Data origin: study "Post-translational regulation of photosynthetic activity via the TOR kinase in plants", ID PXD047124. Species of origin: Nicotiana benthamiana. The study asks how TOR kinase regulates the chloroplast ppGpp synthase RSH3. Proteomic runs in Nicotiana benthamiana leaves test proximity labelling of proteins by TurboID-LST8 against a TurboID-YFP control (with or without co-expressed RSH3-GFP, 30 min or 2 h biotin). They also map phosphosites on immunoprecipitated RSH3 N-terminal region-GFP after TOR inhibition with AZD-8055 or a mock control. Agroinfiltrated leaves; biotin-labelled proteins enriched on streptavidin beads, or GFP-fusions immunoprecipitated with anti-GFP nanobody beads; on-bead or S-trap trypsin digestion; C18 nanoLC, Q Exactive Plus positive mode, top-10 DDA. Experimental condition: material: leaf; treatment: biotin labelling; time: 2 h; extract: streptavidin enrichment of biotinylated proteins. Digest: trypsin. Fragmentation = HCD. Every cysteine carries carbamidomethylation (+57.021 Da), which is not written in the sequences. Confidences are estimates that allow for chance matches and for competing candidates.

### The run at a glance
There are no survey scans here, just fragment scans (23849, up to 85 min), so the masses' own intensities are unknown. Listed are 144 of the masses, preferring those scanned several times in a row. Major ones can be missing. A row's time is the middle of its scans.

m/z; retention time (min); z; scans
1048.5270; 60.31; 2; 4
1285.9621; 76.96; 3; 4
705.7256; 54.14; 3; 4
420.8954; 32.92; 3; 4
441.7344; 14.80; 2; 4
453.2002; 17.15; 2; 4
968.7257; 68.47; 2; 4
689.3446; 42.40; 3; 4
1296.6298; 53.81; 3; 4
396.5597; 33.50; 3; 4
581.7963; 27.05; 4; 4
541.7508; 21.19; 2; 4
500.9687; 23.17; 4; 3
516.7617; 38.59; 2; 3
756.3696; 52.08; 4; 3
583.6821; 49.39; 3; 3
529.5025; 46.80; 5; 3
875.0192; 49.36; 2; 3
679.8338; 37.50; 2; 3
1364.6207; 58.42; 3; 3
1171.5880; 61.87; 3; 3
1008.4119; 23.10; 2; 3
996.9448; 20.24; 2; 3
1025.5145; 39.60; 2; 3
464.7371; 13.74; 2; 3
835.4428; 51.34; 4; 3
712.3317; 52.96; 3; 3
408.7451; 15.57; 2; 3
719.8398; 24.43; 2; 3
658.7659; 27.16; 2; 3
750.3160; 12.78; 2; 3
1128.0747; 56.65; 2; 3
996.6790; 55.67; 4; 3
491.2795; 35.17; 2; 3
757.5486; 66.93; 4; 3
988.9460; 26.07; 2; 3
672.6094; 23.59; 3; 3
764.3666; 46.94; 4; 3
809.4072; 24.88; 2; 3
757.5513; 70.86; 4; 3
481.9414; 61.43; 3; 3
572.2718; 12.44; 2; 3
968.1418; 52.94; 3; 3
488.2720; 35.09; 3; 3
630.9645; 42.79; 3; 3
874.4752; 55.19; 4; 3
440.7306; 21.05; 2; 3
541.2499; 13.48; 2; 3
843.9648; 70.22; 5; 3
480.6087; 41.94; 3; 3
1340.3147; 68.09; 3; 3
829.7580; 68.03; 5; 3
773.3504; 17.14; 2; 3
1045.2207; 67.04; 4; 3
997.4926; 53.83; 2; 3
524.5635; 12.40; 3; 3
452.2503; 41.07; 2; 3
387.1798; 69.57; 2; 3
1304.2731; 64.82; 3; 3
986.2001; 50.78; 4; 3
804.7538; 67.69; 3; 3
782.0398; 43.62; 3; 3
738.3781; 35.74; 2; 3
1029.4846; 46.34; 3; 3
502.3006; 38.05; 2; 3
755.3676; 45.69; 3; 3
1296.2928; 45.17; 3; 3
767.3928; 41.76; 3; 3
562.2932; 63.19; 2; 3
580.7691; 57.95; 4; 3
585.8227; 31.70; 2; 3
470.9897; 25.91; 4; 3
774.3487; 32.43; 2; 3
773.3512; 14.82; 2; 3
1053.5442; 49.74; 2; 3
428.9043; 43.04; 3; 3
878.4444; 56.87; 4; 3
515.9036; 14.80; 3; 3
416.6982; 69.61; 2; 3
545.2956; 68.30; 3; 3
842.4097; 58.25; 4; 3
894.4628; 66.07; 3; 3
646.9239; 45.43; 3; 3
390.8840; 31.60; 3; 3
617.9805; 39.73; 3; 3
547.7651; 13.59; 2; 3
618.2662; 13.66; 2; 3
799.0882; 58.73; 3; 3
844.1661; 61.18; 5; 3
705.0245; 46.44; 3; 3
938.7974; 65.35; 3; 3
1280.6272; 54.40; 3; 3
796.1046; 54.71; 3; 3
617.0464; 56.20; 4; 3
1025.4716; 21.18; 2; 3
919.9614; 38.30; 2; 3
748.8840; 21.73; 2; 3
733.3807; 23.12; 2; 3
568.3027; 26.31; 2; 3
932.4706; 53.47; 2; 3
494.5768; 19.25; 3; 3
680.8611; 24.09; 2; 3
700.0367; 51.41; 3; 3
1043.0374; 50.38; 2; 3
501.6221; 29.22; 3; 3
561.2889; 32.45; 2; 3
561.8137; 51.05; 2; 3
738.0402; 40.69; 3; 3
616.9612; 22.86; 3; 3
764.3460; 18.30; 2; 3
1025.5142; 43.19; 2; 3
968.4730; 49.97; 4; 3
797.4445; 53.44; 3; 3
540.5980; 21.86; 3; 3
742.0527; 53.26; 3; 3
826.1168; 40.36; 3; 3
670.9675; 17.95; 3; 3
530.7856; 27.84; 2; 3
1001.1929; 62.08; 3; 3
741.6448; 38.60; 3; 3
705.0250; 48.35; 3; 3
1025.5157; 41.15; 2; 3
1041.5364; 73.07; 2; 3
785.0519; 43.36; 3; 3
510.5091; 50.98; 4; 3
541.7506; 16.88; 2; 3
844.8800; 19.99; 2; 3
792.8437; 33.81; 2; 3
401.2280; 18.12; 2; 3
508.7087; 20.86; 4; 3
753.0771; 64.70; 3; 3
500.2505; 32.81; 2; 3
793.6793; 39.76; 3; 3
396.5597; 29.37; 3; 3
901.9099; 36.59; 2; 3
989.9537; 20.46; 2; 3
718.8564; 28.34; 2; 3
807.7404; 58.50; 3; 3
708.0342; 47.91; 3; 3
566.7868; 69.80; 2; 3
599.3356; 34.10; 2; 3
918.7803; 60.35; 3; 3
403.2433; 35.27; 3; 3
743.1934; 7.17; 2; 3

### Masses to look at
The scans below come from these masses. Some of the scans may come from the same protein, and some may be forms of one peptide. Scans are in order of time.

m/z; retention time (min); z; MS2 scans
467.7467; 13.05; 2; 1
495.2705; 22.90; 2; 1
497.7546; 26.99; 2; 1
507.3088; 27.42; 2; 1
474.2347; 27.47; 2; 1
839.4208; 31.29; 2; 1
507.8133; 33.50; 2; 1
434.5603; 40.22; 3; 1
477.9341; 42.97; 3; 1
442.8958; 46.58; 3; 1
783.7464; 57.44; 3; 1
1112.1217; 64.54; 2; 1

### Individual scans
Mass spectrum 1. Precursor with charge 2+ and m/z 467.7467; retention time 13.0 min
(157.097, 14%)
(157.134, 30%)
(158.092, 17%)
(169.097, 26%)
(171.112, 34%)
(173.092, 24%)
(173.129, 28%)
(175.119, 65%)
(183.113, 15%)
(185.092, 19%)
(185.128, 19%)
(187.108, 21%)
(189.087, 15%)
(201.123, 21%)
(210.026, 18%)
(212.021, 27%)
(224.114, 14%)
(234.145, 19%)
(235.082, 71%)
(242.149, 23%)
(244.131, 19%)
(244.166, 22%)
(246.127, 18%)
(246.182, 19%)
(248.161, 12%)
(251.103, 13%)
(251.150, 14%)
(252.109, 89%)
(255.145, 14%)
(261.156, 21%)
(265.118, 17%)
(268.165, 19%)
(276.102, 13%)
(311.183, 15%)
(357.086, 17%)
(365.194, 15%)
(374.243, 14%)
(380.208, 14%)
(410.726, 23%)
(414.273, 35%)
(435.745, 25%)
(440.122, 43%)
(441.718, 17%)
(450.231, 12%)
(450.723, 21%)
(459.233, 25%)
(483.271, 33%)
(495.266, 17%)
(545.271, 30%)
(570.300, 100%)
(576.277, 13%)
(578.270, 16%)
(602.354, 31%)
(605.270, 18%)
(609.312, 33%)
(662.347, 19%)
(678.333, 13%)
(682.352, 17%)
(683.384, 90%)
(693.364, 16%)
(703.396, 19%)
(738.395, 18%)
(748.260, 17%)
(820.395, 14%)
Best match: NHLSPNPR, secure
Fragment assignments: 570.300 y5+; 683.384 y6+; 252.109 b2+; 235.082 b2-NH3+; 175.119 y1+; 483.271 y4+; 459.233 prec-NH3++; 410.726 y7++; 158.092 y1-NH3+; 365.194 b3+; 224.114 a2+; 255.145 y2-NH3+

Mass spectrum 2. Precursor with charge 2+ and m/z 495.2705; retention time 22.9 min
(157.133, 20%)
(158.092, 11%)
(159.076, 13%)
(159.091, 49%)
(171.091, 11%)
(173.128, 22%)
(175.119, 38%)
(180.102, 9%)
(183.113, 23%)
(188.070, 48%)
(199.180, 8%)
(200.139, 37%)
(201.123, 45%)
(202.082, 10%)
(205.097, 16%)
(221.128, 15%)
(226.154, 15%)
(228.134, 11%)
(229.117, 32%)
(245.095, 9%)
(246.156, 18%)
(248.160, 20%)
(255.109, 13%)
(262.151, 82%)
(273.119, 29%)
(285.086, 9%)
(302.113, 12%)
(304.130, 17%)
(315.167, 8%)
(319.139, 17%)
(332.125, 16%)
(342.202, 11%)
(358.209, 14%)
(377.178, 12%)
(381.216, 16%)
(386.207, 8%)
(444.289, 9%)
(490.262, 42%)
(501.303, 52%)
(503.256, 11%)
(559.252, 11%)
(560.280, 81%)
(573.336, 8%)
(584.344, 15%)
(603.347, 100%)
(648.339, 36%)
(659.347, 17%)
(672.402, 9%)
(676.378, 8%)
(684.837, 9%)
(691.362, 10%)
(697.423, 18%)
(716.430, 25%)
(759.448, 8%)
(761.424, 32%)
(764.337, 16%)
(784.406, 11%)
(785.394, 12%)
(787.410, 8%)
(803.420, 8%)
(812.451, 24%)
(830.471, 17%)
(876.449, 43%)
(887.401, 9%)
Best match: LDLM[Oxidation]GPVTK, secure
Fragment assignments: 501.303 y5+; 201.123 a2+; 876.449 y8+; 648.339 y6+; 229.117 b2+; 761.424 y7+; 812.451 y8-CH4SO+; 248.160 y2+; 697.423 y7-CH4SO+; 381.216 y7++; 584.344 y6-CH4SO+; 342.202 b3+

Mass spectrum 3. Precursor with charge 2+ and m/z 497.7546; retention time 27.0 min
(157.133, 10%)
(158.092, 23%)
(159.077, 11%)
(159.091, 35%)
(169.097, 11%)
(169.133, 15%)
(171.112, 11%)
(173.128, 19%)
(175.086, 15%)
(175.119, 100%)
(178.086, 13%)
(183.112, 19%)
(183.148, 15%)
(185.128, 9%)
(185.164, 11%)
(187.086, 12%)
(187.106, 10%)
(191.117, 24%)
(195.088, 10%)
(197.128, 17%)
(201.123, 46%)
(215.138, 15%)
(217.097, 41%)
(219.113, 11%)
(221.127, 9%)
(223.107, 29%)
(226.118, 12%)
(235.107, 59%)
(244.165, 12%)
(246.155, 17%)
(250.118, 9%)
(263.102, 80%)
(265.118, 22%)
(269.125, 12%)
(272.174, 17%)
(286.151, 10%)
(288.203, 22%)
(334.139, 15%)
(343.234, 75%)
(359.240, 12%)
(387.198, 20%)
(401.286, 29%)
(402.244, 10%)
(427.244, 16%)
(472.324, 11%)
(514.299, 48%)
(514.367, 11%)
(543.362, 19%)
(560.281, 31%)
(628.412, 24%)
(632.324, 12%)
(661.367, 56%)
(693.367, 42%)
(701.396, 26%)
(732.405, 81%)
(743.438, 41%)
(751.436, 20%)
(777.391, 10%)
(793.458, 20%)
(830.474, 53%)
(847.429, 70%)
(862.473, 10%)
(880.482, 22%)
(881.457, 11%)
Best match: FDAFGNPVK, secure
Fragment assignments: 732.405 y7+; 263.102 b2+; 343.234 y3+; 847.429 y8+; 235.107 a2+; 661.367 y6+; 514.299 y5+; 334.139 b3+; 269.125 int. GNP
Probably mixed in: YSDNLILR [z=2] - 175.119 y1+; 288.203 y2+; 401.286 y3+; 514.367 y4+; 628.412 y5+; 743.438 y6+; 830.474 y7+

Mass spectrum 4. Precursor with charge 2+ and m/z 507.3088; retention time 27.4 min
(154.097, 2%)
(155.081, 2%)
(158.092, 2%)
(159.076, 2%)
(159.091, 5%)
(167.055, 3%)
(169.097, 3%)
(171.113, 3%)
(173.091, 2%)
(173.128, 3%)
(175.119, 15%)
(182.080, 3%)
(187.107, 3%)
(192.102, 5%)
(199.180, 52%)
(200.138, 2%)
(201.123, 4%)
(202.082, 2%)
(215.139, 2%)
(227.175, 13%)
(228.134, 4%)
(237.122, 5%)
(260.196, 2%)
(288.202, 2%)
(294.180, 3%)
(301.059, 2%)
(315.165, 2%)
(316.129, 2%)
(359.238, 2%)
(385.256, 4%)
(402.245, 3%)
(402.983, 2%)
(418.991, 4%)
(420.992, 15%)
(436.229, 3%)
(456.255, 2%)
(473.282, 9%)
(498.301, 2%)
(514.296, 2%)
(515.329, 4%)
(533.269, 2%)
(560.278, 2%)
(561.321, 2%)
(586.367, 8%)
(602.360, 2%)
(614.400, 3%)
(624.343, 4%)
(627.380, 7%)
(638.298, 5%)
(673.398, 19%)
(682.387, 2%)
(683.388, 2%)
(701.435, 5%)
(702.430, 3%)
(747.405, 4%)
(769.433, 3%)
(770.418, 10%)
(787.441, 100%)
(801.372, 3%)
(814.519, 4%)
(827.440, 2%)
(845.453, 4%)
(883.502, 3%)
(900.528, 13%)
Best match: QALSVIINR, probable
Fragment assignments: 175.119 y1+; 701.435 y6+; 515.329 y4+; 814.519 y7+; 614.400 y5+; 402.245 y3+; 498.301 prec-H2O++; 158.092 y1-NH3+

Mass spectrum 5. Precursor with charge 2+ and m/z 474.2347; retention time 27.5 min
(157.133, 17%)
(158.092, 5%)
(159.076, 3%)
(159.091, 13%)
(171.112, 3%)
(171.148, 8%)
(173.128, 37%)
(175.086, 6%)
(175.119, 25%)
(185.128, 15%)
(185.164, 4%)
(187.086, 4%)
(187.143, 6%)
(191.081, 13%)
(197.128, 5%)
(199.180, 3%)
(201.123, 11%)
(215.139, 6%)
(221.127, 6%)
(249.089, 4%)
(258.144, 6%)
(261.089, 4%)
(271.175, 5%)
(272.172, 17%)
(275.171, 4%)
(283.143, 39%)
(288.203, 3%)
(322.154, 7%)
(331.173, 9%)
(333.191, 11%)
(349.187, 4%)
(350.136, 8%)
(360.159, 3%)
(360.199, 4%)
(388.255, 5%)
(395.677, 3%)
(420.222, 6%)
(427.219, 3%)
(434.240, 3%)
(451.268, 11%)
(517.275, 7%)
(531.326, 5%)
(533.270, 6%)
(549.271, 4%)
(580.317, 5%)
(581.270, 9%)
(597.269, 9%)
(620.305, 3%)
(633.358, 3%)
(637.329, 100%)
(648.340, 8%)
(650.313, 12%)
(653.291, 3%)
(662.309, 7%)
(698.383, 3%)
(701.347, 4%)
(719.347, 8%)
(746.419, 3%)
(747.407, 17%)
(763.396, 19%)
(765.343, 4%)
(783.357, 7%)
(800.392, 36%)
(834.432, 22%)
Best match: FYGEYLR, secure
Fragment assignments: 637.329 y5+; 283.143 a2+; 800.392 y6+; 175.119 y1+; 451.268 y3+; 350.136 int. YGE; 271.175 y2-NH3+; 158.092 y1-NH3+; 434.240 y3-NH3+; 620.305 y5-NH3+; 288.203 y2+

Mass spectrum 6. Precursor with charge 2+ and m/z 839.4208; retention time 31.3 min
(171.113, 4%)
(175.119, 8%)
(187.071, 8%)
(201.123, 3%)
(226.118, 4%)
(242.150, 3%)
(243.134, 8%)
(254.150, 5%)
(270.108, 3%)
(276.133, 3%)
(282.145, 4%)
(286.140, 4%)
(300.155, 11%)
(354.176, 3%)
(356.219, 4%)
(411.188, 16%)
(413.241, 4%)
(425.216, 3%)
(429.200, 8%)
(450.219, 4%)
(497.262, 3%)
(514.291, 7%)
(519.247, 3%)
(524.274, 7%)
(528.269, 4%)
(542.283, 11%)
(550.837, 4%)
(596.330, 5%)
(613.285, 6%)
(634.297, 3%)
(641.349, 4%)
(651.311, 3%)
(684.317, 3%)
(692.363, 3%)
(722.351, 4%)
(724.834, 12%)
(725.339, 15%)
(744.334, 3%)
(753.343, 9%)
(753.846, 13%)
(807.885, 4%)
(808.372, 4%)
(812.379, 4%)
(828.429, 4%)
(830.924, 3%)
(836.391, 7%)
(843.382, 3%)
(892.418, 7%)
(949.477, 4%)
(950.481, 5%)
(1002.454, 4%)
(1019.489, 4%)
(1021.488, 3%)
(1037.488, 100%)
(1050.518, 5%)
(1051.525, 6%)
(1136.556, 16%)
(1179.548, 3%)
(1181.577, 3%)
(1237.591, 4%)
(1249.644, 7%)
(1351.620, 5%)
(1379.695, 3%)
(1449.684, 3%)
Best match: EGLELVPQQAYSSEK, secure
Fragment assignments: 1037.488 y9+; 1136.556 y10+; 411.188 b4-H2O+; 300.155 b3+; 542.283 b5+; 243.134 int. LE; 429.200 b4+; 187.071 b2+; 524.274 b5-H2O+; 1249.644 y11+; 613.285 y5+; 171.113 int. GL; 282.145 b3-H2O+; 812.379 y7+; 1019.489 y9-H2O+; 413.241 int. GLEL; 641.349 b6+; 450.219 y4+; 226.118 int. PQ; 356.219 int. LEL; 354.176 int. PQQ; 425.216 int. PQQA; 684.317 y6+; 519.247 y9++

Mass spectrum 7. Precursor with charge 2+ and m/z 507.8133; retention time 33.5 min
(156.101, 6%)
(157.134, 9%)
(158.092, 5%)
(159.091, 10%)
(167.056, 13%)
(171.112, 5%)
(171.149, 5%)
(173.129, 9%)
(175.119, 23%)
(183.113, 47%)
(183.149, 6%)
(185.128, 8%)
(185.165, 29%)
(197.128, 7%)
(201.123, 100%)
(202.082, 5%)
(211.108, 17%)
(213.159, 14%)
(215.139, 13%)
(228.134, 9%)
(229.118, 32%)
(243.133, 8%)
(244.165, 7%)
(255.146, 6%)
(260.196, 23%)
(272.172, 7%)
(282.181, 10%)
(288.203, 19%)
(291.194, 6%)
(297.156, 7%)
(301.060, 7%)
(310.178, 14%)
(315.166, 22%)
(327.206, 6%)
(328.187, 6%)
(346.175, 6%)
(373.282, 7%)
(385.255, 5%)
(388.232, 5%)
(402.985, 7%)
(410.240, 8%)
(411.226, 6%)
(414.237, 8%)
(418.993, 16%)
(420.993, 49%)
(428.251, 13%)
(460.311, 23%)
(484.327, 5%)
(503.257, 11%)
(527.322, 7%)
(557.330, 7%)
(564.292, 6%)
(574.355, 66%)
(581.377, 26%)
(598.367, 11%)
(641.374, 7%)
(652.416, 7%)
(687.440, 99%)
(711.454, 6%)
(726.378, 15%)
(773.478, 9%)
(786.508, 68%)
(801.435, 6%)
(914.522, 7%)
Best match: EVVLNSLLK, secure
Fragment assignments: 201.123 a2+; 687.440 y6+; 786.508 y7+; 574.355 y5+; 229.118 b2+; 185.165 int. VL-CO; 260.196 y2+; 460.311 y4+; 315.166 int. LNS; 211.108 b2-H2O+; 213.159 int. VL; 310.178 b3-H2O+; 428.251 int. LNSL; 228.134 int. LN; 414.237 int. VLNS; 297.156 int. LNS-H2O; 373.282 y3+; 557.330 y5-NH3+; 328.187 b3+; 202.082 int. NS

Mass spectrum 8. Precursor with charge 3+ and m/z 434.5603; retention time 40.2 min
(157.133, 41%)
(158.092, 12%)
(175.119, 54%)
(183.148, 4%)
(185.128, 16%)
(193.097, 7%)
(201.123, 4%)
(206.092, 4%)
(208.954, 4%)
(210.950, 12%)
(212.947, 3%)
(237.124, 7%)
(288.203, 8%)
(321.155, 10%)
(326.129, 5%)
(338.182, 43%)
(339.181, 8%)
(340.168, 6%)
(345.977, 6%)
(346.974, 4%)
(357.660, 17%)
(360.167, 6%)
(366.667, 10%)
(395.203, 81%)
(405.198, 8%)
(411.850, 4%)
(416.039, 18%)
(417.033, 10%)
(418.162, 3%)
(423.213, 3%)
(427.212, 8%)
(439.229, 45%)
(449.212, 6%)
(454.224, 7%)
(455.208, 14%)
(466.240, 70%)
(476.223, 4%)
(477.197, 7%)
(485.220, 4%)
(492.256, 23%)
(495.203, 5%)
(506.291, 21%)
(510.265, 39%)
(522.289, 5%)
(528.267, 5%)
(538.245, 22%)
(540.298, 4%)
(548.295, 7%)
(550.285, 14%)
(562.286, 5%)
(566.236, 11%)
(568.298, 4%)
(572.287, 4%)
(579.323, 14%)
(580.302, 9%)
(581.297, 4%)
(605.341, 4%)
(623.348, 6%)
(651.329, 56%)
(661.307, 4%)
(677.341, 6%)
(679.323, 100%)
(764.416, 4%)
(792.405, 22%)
Best match: LALDLEIATYR with an aluminium ion in place of three protons (+23.958 Da); the site is not settled, favoured; or LALDIEIATYR and an aluminium ion in place of three protons (+23.958 Da), position not fixed by the fragments, outside chance
Leucine and isoleucine cannot be told apart here.
Fragment assignments, assuming the first: 679.323 b6+; 651.329 a6+; 175.119 y1+; 439.229 y3+; 338.182 y2+; 157.133 a2+; 510.265 y4+; 492.256 y4-H2O+; 792.405 b7+; 185.128 b2+; 550.285 b5+; 158.092 y1-NH3+; 321.155 y2-NH3+; 623.348 y5+; 522.289 a5+; 495.203 int. LD[Cation:Al]LE; 764.416 a7+; 605.341 y5-H2O+; 661.307 b6-H2O+

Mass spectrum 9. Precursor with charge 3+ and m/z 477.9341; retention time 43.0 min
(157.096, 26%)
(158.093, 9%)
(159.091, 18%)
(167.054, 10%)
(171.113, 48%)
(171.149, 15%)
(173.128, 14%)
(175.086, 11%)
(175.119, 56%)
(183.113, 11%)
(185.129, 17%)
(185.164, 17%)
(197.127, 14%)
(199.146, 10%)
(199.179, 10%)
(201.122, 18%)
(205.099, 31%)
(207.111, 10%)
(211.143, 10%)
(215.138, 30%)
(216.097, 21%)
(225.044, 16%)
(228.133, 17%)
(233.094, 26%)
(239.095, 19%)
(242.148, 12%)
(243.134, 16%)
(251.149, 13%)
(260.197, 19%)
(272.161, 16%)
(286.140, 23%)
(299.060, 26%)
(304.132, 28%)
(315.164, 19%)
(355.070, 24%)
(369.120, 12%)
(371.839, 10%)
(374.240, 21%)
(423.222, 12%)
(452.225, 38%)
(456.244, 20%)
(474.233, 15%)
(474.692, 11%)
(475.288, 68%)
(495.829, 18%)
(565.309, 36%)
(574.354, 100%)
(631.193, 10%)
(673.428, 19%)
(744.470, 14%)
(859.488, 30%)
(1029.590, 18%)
Best match: GITMAVDAVVTNLK, secure
Fragment assignments: 574.354 y5+; 475.288 y4+; 171.113 b2+; 859.488 y8+; 304.132 int. TMA; 286.140 int. AVD; 374.240 y3+; 260.197 y2+; 315.164 int. VTN; 673.428 y6+; 1029.590 y10+; 272.161 b3+

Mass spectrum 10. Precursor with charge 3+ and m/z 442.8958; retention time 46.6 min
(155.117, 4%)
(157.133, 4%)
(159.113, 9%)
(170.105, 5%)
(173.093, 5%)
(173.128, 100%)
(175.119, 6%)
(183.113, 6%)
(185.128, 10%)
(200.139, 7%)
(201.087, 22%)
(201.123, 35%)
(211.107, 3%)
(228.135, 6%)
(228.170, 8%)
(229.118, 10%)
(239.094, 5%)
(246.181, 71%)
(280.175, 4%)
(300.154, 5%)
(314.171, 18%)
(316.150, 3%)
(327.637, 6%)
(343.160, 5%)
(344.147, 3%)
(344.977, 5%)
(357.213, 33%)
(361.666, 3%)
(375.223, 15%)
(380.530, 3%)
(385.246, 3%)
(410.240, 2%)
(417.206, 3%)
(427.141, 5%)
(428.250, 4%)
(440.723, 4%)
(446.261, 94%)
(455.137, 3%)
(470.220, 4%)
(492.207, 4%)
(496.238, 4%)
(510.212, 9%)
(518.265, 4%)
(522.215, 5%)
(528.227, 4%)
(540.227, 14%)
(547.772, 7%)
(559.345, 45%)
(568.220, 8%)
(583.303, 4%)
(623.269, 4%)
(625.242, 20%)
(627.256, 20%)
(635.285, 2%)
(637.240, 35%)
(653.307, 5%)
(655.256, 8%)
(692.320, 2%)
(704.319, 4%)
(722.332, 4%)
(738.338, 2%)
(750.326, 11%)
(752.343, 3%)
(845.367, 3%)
Best match: SLDLDSIIAEVK with an aluminium ion in place of three protons (+23.958 Da) (unlocalised), probable
Fragment assignments: 173.128 a2+; 446.261 y4+; 246.181 y2+; 559.345 y5+; 637.240 b6-H2O+; 201.123 b2+; 357.213 y3-H2O+; 201.087 int. AE; 627.256 a6+; 314.171 int. IAE; 375.223 y3+; 540.227 a5+; 750.326 b7-H2O+; 185.128 int. IA; 229.118 int. LD; 655.256 b6+; 568.220 b5+; 228.170 y2-H2O+; 183.113 b2-H2O+; 300.154 int. AEV; 173.093 int. AE-CO; 157.133 int. IA-CO; 428.250 y4-H2O+; 440.723 y8-H2O++; 280.175 y5++; 385.246 int. SIIA; 316.150 b3+; 455.137 int. DLD[Cation:Al]S

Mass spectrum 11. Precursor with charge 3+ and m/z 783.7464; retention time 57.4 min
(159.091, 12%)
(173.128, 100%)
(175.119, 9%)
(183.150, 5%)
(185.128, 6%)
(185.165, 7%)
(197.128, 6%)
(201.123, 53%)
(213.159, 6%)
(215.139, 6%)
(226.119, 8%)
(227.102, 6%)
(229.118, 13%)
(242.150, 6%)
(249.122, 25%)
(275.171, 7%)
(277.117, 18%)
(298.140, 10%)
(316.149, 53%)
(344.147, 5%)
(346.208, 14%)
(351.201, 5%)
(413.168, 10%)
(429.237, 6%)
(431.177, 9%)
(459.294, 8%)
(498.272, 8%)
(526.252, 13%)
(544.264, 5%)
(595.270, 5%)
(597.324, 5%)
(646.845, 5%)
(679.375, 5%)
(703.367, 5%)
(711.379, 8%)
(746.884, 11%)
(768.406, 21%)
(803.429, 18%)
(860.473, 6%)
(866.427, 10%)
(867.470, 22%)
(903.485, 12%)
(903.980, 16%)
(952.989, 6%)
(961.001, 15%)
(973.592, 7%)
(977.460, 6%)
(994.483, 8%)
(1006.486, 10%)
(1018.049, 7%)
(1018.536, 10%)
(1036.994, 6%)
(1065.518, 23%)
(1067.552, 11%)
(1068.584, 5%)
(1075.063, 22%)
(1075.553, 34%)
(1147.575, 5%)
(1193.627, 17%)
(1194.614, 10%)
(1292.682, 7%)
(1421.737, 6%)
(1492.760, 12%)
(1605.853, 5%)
Best match: SLDLDSIIAEVKAQYEDIAQK, secure
Fragment assignments: 173.128 a2+; 316.149 b3+; 201.123 b2+; 1065.518 y9+; 1075.063 y19++; 803.429 y14++; 1193.627 y10+; 903.980 y16++ isotope; 961.001 y17++; 346.208 y3+; 526.252 b5-H2O+; 229.118 int. LD; 903.485 y16++; 1492.760 y13+; 746.884 y13++; 298.140 b3-H2O+; 866.427 y7+; 431.177 int. DLDS; 994.483 y8+; 711.379 y12++; 459.294 y4+; 1292.682 y11+; 275.171 y2+; 1421.737 y12+; 429.237 b4+; 185.128 int. IA; 977.460 y8-NH3+; 703.367 y6+; 646.845 y11++; 544.264 b5+; 344.147 int. DLD; 1605.853 y14+

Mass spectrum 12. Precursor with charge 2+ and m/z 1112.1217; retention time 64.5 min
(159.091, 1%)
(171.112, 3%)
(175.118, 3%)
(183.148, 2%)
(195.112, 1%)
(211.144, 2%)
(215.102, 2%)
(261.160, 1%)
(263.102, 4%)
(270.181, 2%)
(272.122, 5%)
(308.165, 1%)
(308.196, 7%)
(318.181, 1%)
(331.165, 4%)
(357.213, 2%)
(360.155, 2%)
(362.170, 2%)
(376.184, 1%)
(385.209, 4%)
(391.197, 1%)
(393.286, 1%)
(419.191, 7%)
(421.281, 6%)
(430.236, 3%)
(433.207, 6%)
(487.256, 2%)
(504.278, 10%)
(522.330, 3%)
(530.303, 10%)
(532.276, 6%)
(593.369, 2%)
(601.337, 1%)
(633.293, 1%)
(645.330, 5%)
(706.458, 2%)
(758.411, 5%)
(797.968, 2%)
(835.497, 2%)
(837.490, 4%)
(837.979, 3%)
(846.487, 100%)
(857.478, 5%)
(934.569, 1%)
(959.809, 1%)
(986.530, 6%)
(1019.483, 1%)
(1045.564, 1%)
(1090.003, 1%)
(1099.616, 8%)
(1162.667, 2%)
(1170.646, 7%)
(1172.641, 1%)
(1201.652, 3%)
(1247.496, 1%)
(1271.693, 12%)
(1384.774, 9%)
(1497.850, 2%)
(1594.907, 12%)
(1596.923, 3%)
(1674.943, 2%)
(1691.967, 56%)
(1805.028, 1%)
Best match: FDVGLPPILTALEVLDNQIR, favoured
Fragment assignments: 846.487 y15++; 1691.967 y15+; 1271.693 y11+; 1594.907 y14+; 530.303 y4+; 504.278 a5+; 1384.774 y12+; 1099.616 y9+; 308.196 int. LPP; 419.191 b4+; 1170.646 y10+; 986.530 y8+; 532.276 b5+; 421.281 int. LPPI; 857.478 y7+; 645.330 y5+; 758.411 y6+; 272.122 int. DVG; 385.209 int. DVGL; 263.102 b2+; 837.979 y15-NH3++; 171.112 int. GL; 175.118 y1+; 522.330 int. PPILT; 1497.850 y13+; 270.181 int. VGL; 215.102 int. DV; 1674.943 y15-NH3+; 183.148 int. LP-CO; 211.144 int. LP; 362.170 b3+; 391.197 a4+; 195.112 int. PP

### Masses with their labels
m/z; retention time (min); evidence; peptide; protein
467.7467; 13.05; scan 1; NHLSPNPR; Proteasome subunit beta (A0A1U7VGL6)
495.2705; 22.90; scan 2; LDLM[Oxidation]GPVTK; Dicarboxylate transporter 2.1, chloroplastic-like (A0A1U7W8P1)
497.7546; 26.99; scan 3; FDAFGNPVK; Ammonium transporter (A0A1U7VIY3)
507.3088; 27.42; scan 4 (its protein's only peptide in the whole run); QALSVIINR; Vacuolar protein sorting-associated protein 41 homolog (A0A1U7XBU0) (rests on one peptide)
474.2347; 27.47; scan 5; FYGEYLR; Ammonium transporter (A0A1U7VIY3)
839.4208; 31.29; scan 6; EGLELVPQQAYSSEK; Uncharacterized protein LOC104232558 isoform X1 (A0A1U7X336)
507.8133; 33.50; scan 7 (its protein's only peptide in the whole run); EVVLNSLLK; fructokinase (A0A1U7WAR5) (rests on one peptide)
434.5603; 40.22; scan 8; LALDLEIATYR with an aluminium ion in place of three protons (+23.958 Da); the site is not settled (I or L uncertain); KRT1 of Homo sapiens (or a close relative), a contaminant
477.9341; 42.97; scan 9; GITMAVDAVVTNLK; Chaperonin CPN60-2, mitochondrial-like (A0A1U7V0A8)
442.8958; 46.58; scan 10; SLDLDSIIAEVK plus an aluminium ion in place of three protons (+23.958 Da), site not determined; KRT1 of Homo sapiens (or a close relative), a contaminant
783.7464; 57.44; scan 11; SLDLDSIIAEVKAQYEDIAQK; KRT1 of Homo sapiens (or a close relative), a contaminant
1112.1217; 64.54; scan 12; FDVGLPPILTALEVLDNQIR (uncertain); -

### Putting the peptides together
- Scans 3 and 5: 2 peptides of Ammonium transporter (LOC104219092, A0A1U7VIY3, Nicotiana sylvestris). These scans cover residues 199-207 and 453-459 of its 464 residues.
- Scans 8, 10 and 11: 3 peptides of Keratin, type II cytoskeletal 1 (KRT1, P04264, Homo sapiens), a common contaminant. These scans cover residues 344-364 and 473-483 of its 644 residues.